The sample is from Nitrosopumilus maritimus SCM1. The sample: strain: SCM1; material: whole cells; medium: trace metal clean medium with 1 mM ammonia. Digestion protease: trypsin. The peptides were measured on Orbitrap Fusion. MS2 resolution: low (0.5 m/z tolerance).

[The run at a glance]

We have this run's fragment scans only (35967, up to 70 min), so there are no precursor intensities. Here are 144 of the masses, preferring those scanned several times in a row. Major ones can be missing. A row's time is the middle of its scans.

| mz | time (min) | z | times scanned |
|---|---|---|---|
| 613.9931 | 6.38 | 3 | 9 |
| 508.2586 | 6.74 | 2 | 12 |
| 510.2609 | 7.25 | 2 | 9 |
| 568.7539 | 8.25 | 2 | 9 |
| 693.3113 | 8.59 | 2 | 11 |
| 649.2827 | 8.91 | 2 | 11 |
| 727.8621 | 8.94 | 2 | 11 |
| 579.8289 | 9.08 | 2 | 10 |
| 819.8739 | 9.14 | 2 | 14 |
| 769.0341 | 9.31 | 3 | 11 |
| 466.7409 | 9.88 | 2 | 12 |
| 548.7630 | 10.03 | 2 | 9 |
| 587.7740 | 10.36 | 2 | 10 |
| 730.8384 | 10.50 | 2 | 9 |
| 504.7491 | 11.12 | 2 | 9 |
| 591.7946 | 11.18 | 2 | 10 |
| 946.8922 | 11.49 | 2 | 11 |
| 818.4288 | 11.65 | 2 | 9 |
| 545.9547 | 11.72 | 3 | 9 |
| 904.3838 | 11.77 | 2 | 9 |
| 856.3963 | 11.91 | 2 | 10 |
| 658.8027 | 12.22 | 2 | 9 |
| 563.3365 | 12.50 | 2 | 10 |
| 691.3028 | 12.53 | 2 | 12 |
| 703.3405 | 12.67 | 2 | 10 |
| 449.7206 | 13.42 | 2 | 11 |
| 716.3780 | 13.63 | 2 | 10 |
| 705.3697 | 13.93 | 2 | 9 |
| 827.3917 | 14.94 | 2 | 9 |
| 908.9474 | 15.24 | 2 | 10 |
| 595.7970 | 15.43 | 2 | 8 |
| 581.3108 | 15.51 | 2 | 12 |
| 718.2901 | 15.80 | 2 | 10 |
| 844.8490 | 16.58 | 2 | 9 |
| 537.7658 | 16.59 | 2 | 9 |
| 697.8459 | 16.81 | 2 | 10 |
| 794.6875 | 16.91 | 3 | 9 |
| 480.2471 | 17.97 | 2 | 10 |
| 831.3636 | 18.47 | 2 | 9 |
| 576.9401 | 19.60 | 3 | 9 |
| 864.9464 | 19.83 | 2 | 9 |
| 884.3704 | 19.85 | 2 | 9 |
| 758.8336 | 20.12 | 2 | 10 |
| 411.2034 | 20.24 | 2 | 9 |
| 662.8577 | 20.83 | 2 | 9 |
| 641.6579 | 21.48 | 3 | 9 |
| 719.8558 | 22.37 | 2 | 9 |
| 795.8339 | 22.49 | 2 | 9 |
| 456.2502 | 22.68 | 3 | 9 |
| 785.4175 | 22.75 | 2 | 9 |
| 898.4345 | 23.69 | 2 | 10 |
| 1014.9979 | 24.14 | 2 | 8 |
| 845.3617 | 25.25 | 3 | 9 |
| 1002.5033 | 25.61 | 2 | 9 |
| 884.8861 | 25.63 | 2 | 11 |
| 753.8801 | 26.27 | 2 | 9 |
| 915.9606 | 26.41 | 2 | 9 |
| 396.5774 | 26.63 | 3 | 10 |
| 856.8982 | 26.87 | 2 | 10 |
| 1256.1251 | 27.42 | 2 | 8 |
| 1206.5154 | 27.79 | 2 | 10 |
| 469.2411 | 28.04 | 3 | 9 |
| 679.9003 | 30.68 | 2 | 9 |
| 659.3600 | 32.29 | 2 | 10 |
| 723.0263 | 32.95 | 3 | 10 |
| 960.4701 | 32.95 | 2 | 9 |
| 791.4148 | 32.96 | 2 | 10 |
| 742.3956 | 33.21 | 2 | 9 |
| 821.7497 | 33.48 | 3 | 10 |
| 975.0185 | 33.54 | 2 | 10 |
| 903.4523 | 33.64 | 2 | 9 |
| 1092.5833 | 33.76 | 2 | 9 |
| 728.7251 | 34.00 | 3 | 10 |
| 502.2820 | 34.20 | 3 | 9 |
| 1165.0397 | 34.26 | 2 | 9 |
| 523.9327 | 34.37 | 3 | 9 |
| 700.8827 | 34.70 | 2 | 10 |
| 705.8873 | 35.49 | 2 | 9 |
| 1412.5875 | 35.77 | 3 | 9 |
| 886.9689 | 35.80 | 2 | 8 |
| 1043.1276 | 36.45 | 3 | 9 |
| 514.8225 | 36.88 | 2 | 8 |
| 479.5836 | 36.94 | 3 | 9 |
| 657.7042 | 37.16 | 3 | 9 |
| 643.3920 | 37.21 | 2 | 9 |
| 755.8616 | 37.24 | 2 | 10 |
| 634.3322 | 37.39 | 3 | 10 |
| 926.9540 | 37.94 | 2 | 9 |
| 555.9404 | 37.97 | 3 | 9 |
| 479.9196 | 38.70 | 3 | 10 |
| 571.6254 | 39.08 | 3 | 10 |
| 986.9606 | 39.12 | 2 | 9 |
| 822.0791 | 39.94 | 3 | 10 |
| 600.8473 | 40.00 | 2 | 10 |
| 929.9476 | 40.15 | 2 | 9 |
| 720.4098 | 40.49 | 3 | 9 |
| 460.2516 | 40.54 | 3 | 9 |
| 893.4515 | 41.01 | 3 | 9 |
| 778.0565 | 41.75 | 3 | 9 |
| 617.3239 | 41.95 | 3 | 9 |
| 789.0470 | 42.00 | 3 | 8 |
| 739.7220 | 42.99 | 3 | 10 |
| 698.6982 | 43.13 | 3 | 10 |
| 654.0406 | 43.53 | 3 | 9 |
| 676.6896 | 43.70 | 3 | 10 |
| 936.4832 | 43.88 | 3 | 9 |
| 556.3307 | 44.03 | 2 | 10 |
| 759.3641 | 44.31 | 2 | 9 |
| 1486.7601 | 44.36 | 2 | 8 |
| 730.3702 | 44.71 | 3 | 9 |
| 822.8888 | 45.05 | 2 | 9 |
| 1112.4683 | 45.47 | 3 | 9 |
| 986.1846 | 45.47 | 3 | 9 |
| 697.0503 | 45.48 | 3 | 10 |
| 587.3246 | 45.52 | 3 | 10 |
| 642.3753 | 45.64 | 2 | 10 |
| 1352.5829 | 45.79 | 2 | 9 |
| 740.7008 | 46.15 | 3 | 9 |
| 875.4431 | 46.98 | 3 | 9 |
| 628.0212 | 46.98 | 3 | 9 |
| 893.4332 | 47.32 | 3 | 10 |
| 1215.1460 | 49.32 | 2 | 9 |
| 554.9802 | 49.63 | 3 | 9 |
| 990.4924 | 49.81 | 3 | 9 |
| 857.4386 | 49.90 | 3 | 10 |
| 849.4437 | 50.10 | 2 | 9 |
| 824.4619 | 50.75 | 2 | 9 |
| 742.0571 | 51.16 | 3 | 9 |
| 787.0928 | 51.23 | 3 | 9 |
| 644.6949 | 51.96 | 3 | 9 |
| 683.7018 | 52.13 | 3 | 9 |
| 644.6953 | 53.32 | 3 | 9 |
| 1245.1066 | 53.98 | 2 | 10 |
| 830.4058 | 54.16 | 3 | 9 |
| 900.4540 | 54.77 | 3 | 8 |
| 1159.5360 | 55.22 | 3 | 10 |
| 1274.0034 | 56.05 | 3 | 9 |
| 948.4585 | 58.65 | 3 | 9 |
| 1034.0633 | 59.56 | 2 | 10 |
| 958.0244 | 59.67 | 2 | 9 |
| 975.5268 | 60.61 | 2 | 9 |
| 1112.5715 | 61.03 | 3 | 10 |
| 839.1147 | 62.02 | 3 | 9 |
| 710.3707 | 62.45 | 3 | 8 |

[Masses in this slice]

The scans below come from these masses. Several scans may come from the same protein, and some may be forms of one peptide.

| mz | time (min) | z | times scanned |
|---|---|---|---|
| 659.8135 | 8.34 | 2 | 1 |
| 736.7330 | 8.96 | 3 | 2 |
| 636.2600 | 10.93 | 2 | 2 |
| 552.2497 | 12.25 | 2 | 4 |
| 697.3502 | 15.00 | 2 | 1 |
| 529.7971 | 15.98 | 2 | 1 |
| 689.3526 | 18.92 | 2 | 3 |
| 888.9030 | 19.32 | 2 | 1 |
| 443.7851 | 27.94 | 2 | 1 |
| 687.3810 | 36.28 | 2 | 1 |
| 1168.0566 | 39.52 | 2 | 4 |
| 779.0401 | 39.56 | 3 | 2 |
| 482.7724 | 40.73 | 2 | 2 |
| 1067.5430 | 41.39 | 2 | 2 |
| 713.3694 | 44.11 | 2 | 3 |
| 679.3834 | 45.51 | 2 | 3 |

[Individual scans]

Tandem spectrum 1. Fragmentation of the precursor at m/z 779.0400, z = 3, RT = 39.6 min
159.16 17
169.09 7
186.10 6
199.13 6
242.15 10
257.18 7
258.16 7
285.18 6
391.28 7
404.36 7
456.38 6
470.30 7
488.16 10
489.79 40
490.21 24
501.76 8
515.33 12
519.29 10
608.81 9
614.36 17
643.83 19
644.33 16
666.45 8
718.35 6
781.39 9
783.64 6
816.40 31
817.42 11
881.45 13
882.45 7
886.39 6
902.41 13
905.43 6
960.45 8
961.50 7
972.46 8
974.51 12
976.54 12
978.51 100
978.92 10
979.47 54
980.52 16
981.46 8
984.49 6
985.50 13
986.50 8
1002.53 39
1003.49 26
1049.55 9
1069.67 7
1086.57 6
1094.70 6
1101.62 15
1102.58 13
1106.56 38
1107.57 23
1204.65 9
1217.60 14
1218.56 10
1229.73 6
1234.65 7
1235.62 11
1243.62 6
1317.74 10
Peak identities:
mz,ion
404.36,y3 +QEK
519.29,y4 +D
666.45,y5 +F
881.45,y7 +TN
978.51,y8 +P
489.79,y8 2+
1049.55,y9 +A
1106.56,y10 +G
1234.65,y11 +Q
515.33,b5
614.36,b6 +V
816.40,b8 +SD
1002.53,b9 +W
1101.62,b10 +V
1229.73,b11 +Q
643.83,b12 2+ +G
960.45,y8-H2O
1217.60,y11-NH3
608.81,y11-H2O 2+
984.49,b9-H2O
985.50,b9-NH3
169.09,a2
974.51,a9
159.16,W immonium
817.42,b8 isotope
882.45,y7 isotope
986.50,b9-NH3 isotope
1003.49,b9 isotope
1107.57,y10 isotope
1218.56,y11-NH3 isotope
ID: VPNFGVSDWVQGAPTNFDQEK [99%]
Protein: Alkyl hydroperoxide reductase/ Thiol specific antioxidant/ Mal allergen (Nmar_1252, A9A1G9)

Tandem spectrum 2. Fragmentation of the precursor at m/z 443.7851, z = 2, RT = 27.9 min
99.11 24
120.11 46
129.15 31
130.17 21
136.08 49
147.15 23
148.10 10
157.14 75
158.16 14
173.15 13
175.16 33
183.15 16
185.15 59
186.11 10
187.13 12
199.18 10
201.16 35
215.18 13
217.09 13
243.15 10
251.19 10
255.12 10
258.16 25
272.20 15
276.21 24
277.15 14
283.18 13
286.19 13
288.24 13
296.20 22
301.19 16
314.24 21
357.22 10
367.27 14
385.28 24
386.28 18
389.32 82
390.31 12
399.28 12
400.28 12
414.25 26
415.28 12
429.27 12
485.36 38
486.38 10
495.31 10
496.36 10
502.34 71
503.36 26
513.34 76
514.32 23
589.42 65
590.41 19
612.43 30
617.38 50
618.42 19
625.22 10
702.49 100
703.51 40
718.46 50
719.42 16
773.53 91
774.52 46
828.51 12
Peak identities:
mz,ion
147.15,y1 +K
276.21,y2 +E
389.32,y3 +L
502.34,y4 +L
589.42,y5 +S
702.49,y6 +I
773.53,y7 +A
185.15,b2 +IA
385.28,b4 +IS
129.15,y1-H2O
258.16,y2-H2O
367.27,b4-H2O
157.14,a2
390.31,y3 isotope
503.36,y4 isotope
590.41,y5 isotope
703.51,y6 isotope
774.52,y7 isotope
ID: IAISLLEK [99%]
Protein: Restriction endonuclease type IV Mrr domain-containing protein (Nmar_0619, A9A386)

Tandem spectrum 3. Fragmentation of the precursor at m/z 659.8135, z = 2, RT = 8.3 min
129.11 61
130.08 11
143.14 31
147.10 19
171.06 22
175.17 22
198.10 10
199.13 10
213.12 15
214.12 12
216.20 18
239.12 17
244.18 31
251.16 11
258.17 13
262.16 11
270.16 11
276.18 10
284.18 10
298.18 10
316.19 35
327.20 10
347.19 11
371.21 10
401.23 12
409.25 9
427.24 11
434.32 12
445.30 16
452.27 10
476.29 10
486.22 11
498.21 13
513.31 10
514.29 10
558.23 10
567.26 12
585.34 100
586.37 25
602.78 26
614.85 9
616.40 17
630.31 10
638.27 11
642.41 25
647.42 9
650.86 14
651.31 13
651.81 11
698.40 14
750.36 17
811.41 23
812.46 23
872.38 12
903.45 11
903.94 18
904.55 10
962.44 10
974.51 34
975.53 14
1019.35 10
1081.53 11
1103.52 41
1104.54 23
Peak identities:
mz,ion
147.10,y1 +K
276.18,y2 +E
811.41,y7
974.51,y8 +Y
1103.52,y9 +E
616.40,y10 2+ +K
216.20,b2 +SK
129.11,y1-H2O
258.17,y2-H2O
198.10,b2-H2O
199.13,b2-NH3
327.20,b3-H2O
567.26,a5
650.86,precursor-H2O 2+
975.53,y8 isotope
1104.54,y9 isotope
ID: SKEYSAETFEK [99%]
Protein: Alkyl hydroperoxide reductase/ Thiol specific antioxidant/ Mal allergen (Nmar_1252, A9A1G9)

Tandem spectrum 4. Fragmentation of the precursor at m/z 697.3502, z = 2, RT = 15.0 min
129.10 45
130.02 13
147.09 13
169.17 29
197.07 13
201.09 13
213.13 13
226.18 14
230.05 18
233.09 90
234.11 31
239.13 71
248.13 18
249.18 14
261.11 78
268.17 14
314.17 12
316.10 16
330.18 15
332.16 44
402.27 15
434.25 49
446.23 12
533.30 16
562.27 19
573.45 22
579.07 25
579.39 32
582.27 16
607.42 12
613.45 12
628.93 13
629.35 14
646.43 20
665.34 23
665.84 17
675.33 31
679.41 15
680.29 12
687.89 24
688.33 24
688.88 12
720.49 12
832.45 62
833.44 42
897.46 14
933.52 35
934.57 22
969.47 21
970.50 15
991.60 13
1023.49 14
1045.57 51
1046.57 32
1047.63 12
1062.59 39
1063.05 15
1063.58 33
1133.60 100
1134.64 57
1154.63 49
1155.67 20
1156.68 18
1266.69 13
Peak identities:
mz,ion
147.09,y1 +K
248.13,y2 +T
434.25,y4 +GE
533.30,y5 +V
646.43,y6 +I
832.45,y8 +GE
933.52,y9 +T
1062.59,y10 +E
1133.60,y11 +A
261.11,b2 +M[Oxidation]L
332.16,b3 +A
562.27,b5 +ET
129.10,y1-H2O
629.35,y6-NH3
1045.57,y10-NH3
314.17,b3-H2O
233.09,a2
688.33,precursor-H2O 2+
833.44,y8 isotope
934.57,y9 isotope
1046.57,y10-NH3 isotope
1134.64,y11 isotope
ID: M[Oxidation]LAETGEIVGETK [99%]
Protein: Alkyl hydroperoxide reductase/ Thiol specific antioxidant/ Mal allergen (Nmar_1252, A9A1G9)

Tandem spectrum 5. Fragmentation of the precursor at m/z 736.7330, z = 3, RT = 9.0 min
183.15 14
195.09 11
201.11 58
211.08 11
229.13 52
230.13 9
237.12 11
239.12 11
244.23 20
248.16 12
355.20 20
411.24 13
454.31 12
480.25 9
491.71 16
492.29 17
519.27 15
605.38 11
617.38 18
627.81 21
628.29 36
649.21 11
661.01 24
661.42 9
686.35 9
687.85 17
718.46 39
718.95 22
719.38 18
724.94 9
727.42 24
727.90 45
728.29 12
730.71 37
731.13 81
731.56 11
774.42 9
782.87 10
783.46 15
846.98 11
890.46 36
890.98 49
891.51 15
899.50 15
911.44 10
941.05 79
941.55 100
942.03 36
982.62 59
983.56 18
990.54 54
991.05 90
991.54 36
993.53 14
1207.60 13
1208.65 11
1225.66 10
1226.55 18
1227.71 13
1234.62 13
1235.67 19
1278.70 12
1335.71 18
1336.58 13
Peak identities:
mz,ion
244.23,y2 +PK
628.29,y6
982.62,y9 +PEK
718.46,y13 2+
782.87,y14 2+ +E
846.98,y15 2+ +Q
890.98,y16 2+ +S
941.05,y17 2+ +T
627.81,y17 3+
990.54,y18 2+ +V
229.13,b2 +EV
1226.55,b11
211.08,b2-H2O
411.24,b4-H2O
201.11,a2
661.01,y18 3+ or y12-H2O 2+
731.13,precursor-H2O 3+
983.56,y9 isotope
1227.71,b11 isotope
ID: EVVTSQEPEKVPEKPVSTPK [99%]
Protein: HTH marR-type domain-containing protein (Nmar_1797, A9A3Z3)

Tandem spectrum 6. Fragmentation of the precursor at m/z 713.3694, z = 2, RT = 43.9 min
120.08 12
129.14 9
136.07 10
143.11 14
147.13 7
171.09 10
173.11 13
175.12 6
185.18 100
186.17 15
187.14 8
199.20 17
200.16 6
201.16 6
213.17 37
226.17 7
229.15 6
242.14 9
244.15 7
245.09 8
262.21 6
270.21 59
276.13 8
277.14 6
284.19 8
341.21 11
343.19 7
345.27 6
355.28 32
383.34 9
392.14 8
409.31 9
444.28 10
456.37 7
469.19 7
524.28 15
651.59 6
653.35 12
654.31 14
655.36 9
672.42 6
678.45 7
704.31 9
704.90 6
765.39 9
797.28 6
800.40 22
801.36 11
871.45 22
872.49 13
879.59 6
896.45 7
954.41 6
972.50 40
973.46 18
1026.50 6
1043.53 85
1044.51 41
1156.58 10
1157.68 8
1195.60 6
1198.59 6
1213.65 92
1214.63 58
Peak identities:
mz,ion
147.13,y1 +K
262.21,y2 +D
409.31,y3 +F
524.28,y4 +D
653.35,y5 +E
800.40,y6 +F
871.45,y7 +A
972.50,y8 +T
1043.53,y9 +A
1156.58,y10 +I
1213.65,y11 +G
213.17,b2 +VI
270.21,b3 +G
383.34,b4 +I
129.14,y1-H2O
244.15,y2-H2O
245.09,y2-NH3
954.41,y8-H2O
1026.50,y9-NH3
1195.60,y11-H2O
185.18,a2
242.14,a3
355.28,a4
704.31,precursor-H2O 2+
120.08,F immonium
801.36,y6 isotope
872.49,y7 isotope
973.46,y8 isotope
1044.51,y9 isotope
1157.68,y10 isotope
1214.63,y11 isotope
ID: VIGIATAFEDFDK [99%]
Protein: Alkyl hydroperoxide reductase/ Thiol specific antioxidant/ Mal allergen (Nmar_1252, A9A1G9)

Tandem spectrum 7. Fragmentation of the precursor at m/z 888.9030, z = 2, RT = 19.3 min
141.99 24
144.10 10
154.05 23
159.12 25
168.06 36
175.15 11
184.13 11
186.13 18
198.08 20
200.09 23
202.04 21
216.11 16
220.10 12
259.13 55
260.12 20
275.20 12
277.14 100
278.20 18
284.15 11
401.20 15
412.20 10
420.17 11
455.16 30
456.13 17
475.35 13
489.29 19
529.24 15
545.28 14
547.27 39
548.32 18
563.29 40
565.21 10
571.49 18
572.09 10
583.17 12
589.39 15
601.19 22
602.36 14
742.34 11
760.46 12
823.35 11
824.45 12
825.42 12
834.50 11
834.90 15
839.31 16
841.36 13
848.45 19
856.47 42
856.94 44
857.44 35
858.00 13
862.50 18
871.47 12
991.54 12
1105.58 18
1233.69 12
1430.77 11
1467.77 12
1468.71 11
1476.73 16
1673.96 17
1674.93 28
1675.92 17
Peak identities:
mz,ion
275.20,y2 +QK
475.35,y4 +SI
589.39,y5 +N
862.50,y7 +SW
991.54,y8 +E
1105.58,y9 +N
1233.69,y10 +Q
1476.73,y12 +DQ
284.15,b2-NH3
ID: WNDQQNESWNSIQK [90%]
Protein: Cob(II)yrinic acid a,c-diamide reductase (Nmar_1736, A9A2V5)

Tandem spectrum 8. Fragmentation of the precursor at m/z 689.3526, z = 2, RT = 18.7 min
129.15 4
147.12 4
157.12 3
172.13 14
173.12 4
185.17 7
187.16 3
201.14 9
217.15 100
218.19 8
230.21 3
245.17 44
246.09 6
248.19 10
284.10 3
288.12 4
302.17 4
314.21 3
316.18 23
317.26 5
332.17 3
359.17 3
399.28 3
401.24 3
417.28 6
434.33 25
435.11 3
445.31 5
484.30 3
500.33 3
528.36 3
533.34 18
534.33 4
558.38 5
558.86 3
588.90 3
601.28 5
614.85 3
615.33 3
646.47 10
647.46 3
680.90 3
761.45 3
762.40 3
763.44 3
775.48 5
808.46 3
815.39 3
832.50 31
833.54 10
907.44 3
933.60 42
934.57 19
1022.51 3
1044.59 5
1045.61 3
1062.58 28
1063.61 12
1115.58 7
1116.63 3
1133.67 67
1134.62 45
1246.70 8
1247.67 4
Relative to scan 4, this peptide measures about 16.00 Da lighter. Recurring here: scan 4's y2, y4, y5, y6, y8, y9, y10 and y11. Shifted by that mass: scan 4's b2 to 245.17, b3 to 316.18.
Peak identities:
mz,ion
147.12,y1 +K
248.19,y2 +T
434.33,y4 +GE
533.34,y5 +V
646.47,y6 +I
775.48,y7 +E
832.50,y8 +G
933.60,y9 +T
1062.58,y10 +E
1133.67,y11 +A
1246.70,y12 +L
245.17,b2 +ML
316.18,b3 +A
445.31,b4 +E
129.15,y1-H2O
230.21,y2-H2O
359.17,y3-H2O
815.39,y8-NH3
1044.59,y10-H2O
1115.58,y11-H2O
528.36,b5-H2O
217.15,a2
534.33,y5 isotope
647.46,y6 isotope
833.54,y8 isotope
934.57,y9 isotope
1063.61,y10 isotope
1134.62,y11 isotope
1247.67,y12 isotope
ID: MLAETGEIVGETK [99%]
Protein: Alkyl hydroperoxide reductase/ Thiol specific antioxidant/ Mal allergen (Nmar_1252, A9A1G9)

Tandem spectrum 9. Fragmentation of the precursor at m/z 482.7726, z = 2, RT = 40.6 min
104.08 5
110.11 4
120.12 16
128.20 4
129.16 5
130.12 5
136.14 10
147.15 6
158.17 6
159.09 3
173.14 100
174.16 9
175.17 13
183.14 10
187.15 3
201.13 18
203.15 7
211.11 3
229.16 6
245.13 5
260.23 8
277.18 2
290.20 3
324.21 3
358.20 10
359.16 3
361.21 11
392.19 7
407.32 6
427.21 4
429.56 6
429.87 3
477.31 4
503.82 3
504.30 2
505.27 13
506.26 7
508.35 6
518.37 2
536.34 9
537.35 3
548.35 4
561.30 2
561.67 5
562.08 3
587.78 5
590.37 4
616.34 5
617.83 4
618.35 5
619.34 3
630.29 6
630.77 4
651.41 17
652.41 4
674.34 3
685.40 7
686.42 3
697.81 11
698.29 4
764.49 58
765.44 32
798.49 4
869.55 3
Peak identities:
mz,ion
147.15,y1 +K
260.23,y2 +I
407.32,y3 +F
536.34,y4 +E
651.41,y5 +D
764.49,y6 +L
201.13,b2 +SI
129.16,y1-H2O
518.37,y4-H2O
183.14,b2-H2O
173.14,a2
120.12,F immonium
537.35,y4 isotope
652.41,y5 isotope
765.44,y6 isotope
ID: SILDEFIK [99%]
Protein: Restriction endonuclease type IV Mrr domain-containing protein (Nmar_0619, A9A386)

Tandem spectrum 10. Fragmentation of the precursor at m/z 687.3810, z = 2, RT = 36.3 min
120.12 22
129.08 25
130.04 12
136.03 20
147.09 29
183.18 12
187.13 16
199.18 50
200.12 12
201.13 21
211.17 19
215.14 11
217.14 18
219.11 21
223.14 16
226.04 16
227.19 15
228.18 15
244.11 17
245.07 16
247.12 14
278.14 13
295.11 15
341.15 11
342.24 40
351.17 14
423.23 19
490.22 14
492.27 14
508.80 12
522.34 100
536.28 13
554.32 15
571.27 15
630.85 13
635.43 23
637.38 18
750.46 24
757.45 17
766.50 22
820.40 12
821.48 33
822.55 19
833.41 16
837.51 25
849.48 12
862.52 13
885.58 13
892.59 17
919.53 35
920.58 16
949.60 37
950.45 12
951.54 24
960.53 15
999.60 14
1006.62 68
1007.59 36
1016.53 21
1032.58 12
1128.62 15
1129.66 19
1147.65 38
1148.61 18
Peak identities:
mz,ion
147.09,y1 +K
919.53,y8
1016.53,y9 +P
508.80,y9 2+
630.85,y11 2+ +PF
211.17,b2 +IP
1128.62,b10
129.08,y1-H2O
342.24,y3-NH3
571.27,y5-NH3
183.18,a2
120.12,F immonium
920.58,y8 isotope
ID: IPFPLAM[Oxidation]DNLVK [90%]
Protein: Alkyl hydroperoxide reductase/ Thiol specific antioxidant/ Mal allergen (Nmar_1252, A9A1G9)

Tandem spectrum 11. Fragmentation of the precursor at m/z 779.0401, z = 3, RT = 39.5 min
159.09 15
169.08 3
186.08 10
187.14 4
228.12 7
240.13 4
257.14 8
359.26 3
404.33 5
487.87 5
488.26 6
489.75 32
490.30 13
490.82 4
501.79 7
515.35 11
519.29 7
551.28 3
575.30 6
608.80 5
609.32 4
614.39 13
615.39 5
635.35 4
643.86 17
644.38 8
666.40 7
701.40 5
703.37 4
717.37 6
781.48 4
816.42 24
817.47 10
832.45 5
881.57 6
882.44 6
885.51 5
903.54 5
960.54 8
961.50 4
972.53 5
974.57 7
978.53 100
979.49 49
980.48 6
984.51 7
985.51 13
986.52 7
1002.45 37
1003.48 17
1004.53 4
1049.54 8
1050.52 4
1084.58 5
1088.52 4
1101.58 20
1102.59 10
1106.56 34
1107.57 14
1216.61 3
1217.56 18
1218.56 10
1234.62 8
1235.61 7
The same precursor as scan 1 and at about the same time. The peaks in common include scan 1's y4, y5, y7, y8, y8 2+, y9, y10 and y11.
Peak identities:
mz,ion
404.33,y3 +QEK
519.29,y4 +D
666.40,y5 +F
881.57,y7 +TN
978.53,y8 +P
489.75,y8 2+
1049.54,y9 +A
1106.56,y10 +G
1234.62,y11 +Q
515.35,b5
614.39,b6 +V
701.40,b7 +S
816.42,b8 +D
1002.45,b9 +W
1101.58,b10 +V
551.28,b10 2+
643.86,b12 2+ +QG
960.54,y8-H2O
1088.52,y10-H2O
1216.61,y11-H2O
1217.56,y11-NH3
608.80,y11-H2O 2+
984.51,b9-H2O
985.51,b9-NH3
1084.58,b10-NH3
974.57,a9
159.09,W immonium
817.47,b8 isotope
979.49,y8 isotope
986.52,b9-NH3 isotope
1003.48,b9 isotope
1050.52,y9 isotope
1102.59,b10 isotope
1107.57,y10 isotope
1218.56,y11-NH3 isotope
1235.61,y11 isotope
ID: VPNFGVSDWVQGAPTNFDQEK [99%]
Protein: Alkyl hydroperoxide reductase/ Thiol specific antioxidant/ Mal allergen (Nmar_1252, A9A1G9)

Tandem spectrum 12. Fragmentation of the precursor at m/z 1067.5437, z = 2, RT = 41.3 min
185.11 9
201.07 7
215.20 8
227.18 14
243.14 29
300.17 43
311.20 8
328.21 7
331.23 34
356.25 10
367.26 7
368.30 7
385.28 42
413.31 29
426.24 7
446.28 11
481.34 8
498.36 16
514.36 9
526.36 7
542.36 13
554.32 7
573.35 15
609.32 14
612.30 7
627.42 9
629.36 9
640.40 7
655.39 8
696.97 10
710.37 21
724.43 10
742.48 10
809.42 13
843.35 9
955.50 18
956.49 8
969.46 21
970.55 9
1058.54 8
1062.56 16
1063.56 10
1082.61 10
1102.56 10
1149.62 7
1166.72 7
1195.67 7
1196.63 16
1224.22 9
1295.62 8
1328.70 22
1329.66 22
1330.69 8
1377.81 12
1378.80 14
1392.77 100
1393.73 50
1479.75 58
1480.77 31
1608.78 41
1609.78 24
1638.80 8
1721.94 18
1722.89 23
Peak identities:
mz,ion
331.23,y3 +PSK
446.28,y4 +D
609.32,y5 +Y
710.37,y6 +T
809.42,y7 +V
969.46,y8 +C[Carbamidomethyl]
1082.61,y9 +L
1196.63,y10 +N
1295.62,y11 +V
1392.77,y12 +P
696.97,y12 2+
1479.75,y13 +S
1608.78,y14 +E
1721.94,y15 +L
243.14,b2 +LE
300.17,b3 +G
413.31,b4 +I
526.36,b5 +L
655.39,b6 +E
742.48,b7 +S
724.43,b7-H2O
215.20,a2
385.28,a4
498.36,a5
627.42,a6
1058.54,precursor-H2O 2+
970.55,y8 isotope
1393.73,y12 isotope
1480.77,y13 isotope
1609.78,y14 isotope
1722.89,y15 isotope
ID: LEGILESPVNLC[Carbamidomethyl]VTYDPSK [99%]
Protein: Cob(II)yrinic acid a,c-diamide reductase (Nmar_1736, A9A2V5)

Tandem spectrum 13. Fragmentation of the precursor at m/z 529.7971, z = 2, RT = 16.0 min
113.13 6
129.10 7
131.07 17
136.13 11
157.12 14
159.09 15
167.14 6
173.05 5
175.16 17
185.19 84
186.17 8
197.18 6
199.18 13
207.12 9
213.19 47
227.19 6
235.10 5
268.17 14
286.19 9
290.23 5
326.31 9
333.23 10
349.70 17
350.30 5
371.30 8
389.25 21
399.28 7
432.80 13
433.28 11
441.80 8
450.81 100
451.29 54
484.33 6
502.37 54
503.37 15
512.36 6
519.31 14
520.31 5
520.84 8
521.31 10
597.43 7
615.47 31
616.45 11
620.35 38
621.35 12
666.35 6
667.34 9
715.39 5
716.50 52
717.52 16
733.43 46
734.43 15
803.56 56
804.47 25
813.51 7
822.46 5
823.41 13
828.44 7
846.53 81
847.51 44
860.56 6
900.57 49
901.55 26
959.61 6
Peak identities:
mz,ion
175.16,y1 +R
290.23,y2 +D
389.25,y3 +V
502.37,y4 +L
615.47,y5 +I
716.50,y6 +T
803.56,y7 +S
900.57,y8 +P
450.81,y8 2+
159.09,b2 +GT
157.12,y1-H2O
371.30,y3-H2O
484.33,y4-H2O
597.43,y5-H2O
441.80,y8-H2O 2+
131.07,a2
520.84,precursor-H2O 2+
503.37,y4 isotope
616.45,y5 isotope
717.52,y6 isotope
804.47,y7 isotope
901.55,y8 isotope
ID: GTPSTILVDR [99%]
Protein: Alkyl hydroperoxide reductase/ Thiol specific antioxidant/ Mal allergen (Nmar_1252, A9A1G9)

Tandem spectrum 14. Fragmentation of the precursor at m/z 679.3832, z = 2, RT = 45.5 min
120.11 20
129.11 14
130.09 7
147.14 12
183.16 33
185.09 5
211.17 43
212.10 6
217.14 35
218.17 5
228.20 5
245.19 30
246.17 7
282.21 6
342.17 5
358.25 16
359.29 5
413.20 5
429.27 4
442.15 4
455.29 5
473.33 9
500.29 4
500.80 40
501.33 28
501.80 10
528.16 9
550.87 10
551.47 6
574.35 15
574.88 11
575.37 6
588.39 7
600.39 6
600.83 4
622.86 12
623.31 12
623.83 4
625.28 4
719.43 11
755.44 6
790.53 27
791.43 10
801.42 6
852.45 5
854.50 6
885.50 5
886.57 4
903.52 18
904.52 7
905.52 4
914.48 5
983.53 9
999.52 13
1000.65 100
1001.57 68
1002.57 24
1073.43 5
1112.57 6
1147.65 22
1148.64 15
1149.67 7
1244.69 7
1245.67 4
Against scan 10, the neutral mass is about 16.00 Da lighter. Recurring here: scan 10's b2 and y1. Shifted by that mass, divided by the ion's charge: that scan's b10 to 1112.57, y8 to 903.52, y9 to 1000.65, y9 2+ to 500.80, y11 2+ to 622.86.
Peak identities:
mz,ion
147.14,y1 +K
246.17,y2 +V
359.29,y3 +L
473.33,y4 +N
588.39,y5 +D
719.43,y6 +M
790.53,y7 +A
903.52,y8 +L
1000.65,y9 +P
500.80,y9 2+
1147.65,y10 +F
574.35,y10 2+
1244.69,y11 +P
622.86,y11 2+
211.17,b2 +IP
358.25,b3 +F
999.52,b9
1112.57,b10 +L
129.11,y1-H2O
228.20,y2-H2O
342.17,y3-NH3
983.53,y9-NH3
183.16,a2
120.11,F immonium
791.43,y7 isotope
904.52,y8 isotope
1001.57,y9 isotope
1148.64,y10 isotope
1245.67,y11 isotope
ID: IPFPLAMDNLVK [99%]
Protein: Alkyl hydroperoxide reductase/ Thiol specific antioxidant/ Mal allergen (Nmar_1252, A9A1G9)

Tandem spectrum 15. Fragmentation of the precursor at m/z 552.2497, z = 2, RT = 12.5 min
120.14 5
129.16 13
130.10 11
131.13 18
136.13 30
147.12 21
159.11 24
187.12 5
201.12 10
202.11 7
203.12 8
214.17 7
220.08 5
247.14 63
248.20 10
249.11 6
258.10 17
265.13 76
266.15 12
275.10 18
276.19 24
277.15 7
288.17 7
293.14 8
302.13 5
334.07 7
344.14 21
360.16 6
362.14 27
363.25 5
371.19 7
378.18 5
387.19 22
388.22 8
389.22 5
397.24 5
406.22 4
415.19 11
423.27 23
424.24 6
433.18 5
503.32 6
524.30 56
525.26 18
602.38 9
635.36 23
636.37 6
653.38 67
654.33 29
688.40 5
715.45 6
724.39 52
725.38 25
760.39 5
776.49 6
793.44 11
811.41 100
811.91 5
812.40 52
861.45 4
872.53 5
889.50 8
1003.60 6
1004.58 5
Compared with scan 3, this peptide measures about 215.13 Da lighter. Recurring here: that scan's y1, y2 and y7.
Peak identities:
mz,ion
147.12,y1 +K
276.19,y2 +E
423.27,y3 +F
524.30,y4 +T
653.38,y5 +E
724.39,y6 +A
811.41,y7 +S
293.14,b2 +EY
129.16,y1-H2O
258.10,y2-H2O
635.36,y5-H2O
793.44,y7-H2O
275.10,b2-H2O
362.14,b3-H2O
433.18,b4-H2O
265.13,a2
120.14,F immonium
136.13,Y immonium
363.25,b3-H2O isotope
424.24,y3 isotope
525.26,y4 isotope
654.33,y5 isotope
725.38,y6 isotope
ID: EYSAETFEK [99%]
Protein: Alkyl hydroperoxide reductase/ Thiol specific antioxidant/ Mal allergen (Nmar_1252, A9A1G9)

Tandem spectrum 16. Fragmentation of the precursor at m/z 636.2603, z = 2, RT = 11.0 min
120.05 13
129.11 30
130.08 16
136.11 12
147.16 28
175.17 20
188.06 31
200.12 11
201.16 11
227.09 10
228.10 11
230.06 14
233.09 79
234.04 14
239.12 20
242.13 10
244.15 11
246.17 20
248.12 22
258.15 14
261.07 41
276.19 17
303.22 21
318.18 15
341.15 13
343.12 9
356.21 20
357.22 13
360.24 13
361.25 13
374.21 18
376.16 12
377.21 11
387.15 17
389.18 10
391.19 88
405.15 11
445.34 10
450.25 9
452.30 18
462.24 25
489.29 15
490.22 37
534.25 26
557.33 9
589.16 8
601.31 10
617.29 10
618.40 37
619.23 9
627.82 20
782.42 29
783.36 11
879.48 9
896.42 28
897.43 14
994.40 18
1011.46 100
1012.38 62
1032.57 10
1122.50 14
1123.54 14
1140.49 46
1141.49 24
Peak identities:
mz,ion
147.16,y1 +K
276.19,y2 +E
405.15,y3 +E
534.25,y4 +E
318.18,y5 2+ +T
782.42,y6 +F
896.42,y7 +N
1011.46,y8 +D
1140.49,y9 +E
261.07,b2 +ME
376.16,b3 +D
490.22,b4 +N
129.11,y1-H2O
258.15,y2-H2O
617.29,y5-H2O
994.40,y8-NH3
1122.50,y9-H2O
233.09,a2
462.24,a4
120.05,F immonium
783.36,y6 isotope
897.43,y7 isotope
1012.38,y8 isotope
1141.49,y9 isotope
ID: MEDNFTEEEK [99%]
Protein: Cob(II)yrinic acid a,c-diamide reductase (Nmar_1736, A9A2V5)

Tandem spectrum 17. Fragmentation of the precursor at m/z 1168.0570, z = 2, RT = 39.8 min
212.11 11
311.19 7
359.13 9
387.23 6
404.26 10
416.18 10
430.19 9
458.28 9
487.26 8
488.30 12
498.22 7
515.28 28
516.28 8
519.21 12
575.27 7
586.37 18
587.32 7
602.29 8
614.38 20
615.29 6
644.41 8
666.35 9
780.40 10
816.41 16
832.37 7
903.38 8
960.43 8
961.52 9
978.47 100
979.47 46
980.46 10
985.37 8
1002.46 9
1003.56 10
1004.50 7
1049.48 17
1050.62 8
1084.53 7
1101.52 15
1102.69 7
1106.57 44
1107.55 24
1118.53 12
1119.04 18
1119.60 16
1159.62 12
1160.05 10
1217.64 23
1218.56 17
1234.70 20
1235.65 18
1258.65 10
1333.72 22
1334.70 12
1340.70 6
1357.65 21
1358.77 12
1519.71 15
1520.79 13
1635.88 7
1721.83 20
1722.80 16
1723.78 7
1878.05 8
Same neutral mass as scan 11, at another charge and at about the same time. The peaks in common include scan 11's b10, y3, y4, y5, y8, y9, y10 and y11.
Peak identities:
mz,ion
404.26,y3 +QEK
519.21,y4 +D
666.35,y5 +F
780.40,y6 +N
978.47,y8 +PT
1049.48,y9 +A
1106.57,y10 +G
1234.70,y11 +Q
1333.72,y12 +V
1519.71,y13 +W
1721.83,y15 +SD
1878.05,y17 +GV
1118.53,y20 2+ +PNF
311.19,b3 +VPN
458.28,b4 +F
515.28,b5 +G
614.38,b6 +V
816.41,b8 +SD
1002.46,b9 +W
1101.52,b10 +V
1357.65,b13 +QGA
387.23,y3-NH3
960.43,y8-H2O
961.52,y8-NH3
1217.64,y11-NH3
498.22,b5-NH3
985.37,b9-NH3
1084.53,b10-NH3
1340.70,b13-NH3
430.19,a4
487.26,a5
586.37,a6
1258.65,a12
516.28,b5 isotope
615.29,b6 isotope
979.47,y8 isotope
1050.62,y9 isotope
1102.69,b10 isotope
1107.55,y10 isotope
1218.56,y11-NH3 isotope
1235.65,y11 isotope
1334.70,y12 isotope
1358.77,b13 isotope
1520.79,y13 isotope
1722.80,y15 isotope
ID: VPNFGVSDWVQGAPTNFDQEK [99%]
Protein: Alkyl hydroperoxide reductase/ Thiol specific antioxidant/ Mal allergen (Nmar_1252, A9A1G9)

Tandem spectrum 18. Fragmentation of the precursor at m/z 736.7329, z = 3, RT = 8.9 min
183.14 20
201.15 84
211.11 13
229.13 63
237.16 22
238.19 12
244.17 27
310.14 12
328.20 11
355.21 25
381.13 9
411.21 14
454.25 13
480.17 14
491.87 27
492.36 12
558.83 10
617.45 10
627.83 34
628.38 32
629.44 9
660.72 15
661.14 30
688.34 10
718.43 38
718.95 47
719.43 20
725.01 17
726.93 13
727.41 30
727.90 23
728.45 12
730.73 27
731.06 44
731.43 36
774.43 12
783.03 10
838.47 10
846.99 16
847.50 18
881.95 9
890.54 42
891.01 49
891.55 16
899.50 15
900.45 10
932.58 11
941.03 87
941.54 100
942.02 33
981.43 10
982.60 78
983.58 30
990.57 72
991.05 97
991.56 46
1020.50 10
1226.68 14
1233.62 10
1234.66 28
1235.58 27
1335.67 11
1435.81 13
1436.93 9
The same precursor as scan 5 and at about the same time. Recurring here: scan 5's y9, y13 2+, y14 2+, y15 2+, y16 2+, y17 2+, y17 3+ and y18 2+.
Peak identities:
mz,ion
244.17,y2 +PK
628.38,y6
982.60,y9 +PEK
491.87,y9 2+
1435.81,y13
718.43,y13 2+
783.03,y14 2+ +E
846.99,y15 2+ +Q
890.54,y16 2+ +S
941.03,y17 2+ +T
627.83,y17 3+
990.57,y18 2+ +V
229.13,b2 +EV
328.20,b3 +V
1226.68,b11
726.93,b13 2+ +PE
211.11,b2-H2O
310.14,b3-H2O
411.21,b4-H2O
201.15,a2
661.14,y18 3+ or y12-H2O 2+
731.06,precursor-H2O 3+
629.44,y6 isotope
983.58,y9 isotope
1436.93,y13 isotope
ID: EVVTSQEPEKVPEKPVSTPK [99%]
Protein: HTH marR-type domain-containing protein (Nmar_1797, A9A3Z3)

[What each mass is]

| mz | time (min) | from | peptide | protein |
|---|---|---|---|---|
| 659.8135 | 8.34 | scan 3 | SKEYSAETFEK | Alkyl hydroperoxide reductase/ Thiol specific antioxidant/ Mal allergen (A9A1G9) |
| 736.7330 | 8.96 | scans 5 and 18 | EVVTSQEPEKVPEKPVSTPK | HTH marR-type domain-containing protein (A9A3Z3) |
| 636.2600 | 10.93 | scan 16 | MEDNFTEEEK | Cob(II)yrinic acid a,c-diamide reductase (A9A2V5) |
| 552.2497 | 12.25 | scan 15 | EYSAETFEK | Alkyl hydroperoxide reductase/ Thiol specific antioxidant/ Mal allergen (A9A1G9) |
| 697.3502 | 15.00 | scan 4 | M[Oxidation]LAETGEIVGETK | Alkyl hydroperoxide reductase/ Thiol specific antioxidant/ Mal allergen (A9A1G9) |
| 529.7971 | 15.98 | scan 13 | GTPSTILVDR | Alkyl hydroperoxide reductase/ Thiol specific antioxidant/ Mal allergen (A9A1G9) |
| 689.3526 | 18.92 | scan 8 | MLAETGEIVGETK | Alkyl hydroperoxide reductase/ Thiol specific antioxidant/ Mal allergen (A9A1G9) |
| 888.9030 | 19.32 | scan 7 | WNDQQNESWNSIQK | Cob(II)yrinic acid a,c-diamide reductase (A9A2V5) |
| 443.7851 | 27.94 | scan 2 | IAISLLEK | Restriction endonuclease type IV Mrr domain-containing protein (A9A386) |
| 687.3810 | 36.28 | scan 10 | IPFPLAM[Oxidation]DNLVK | Alkyl hydroperoxide reductase/ Thiol specific antioxidant/ Mal allergen (A9A1G9) |
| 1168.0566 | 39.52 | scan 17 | VPNFGVSDWVQGAPTNFDQEK | Alkyl hydroperoxide reductase/ Thiol specific antioxidant/ Mal allergen (A9A1G9) |
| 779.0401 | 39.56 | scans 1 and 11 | VPNFGVSDWVQGAPTNFDQEK | Alkyl hydroperoxide reductase/ Thiol specific antioxidant/ Mal allergen (A9A1G9) |
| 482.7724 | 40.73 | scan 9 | SILDEFIK | Restriction endonuclease type IV Mrr domain-containing protein (A9A386) |
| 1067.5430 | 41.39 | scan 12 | LEGILESPVNLC[Carbamidomethyl]VTYDPSK | Cob(II)yrinic acid a,c-diamide reductase (A9A2V5) |
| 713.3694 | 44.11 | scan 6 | VIGIATAFEDFDK | Alkyl hydroperoxide reductase/ Thiol specific antioxidant/ Mal allergen (A9A1G9) |
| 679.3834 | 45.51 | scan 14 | IPFPLAMDNLVK | Alkyl hydroperoxide reductase/ Thiol specific antioxidant/ Mal allergen (A9A1G9) |

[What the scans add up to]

- Scans 1, 3, 4, 6, 8, 10, 11, 13, 14, 15 and 17: 7 peptides of Alkyl hydroperoxide reductase/ Thiol specific antioxidant/ Mal allergen (Nmar_1252, A9A1G9). These scans cover residues 9-29, 67-79, 87-99, 118-129, 171-181 and 186-195 of its 221 residues.
- Scans 2 and 9: 2 peptides of Restriction endonuclease type IV Mrr domain-containing protein (Nmar_0619, A9A386). These scans cover residues 43-50 and 71-78 of its 217 residues.
- Scans 7, 12 and 16: 3 peptides of Cob(II)yrinic acid a,c-diamide reductase (Nmar_1736, A9A2V5). These scans cover residues 1-10, 98-116 and 214-227 of its 236 residues.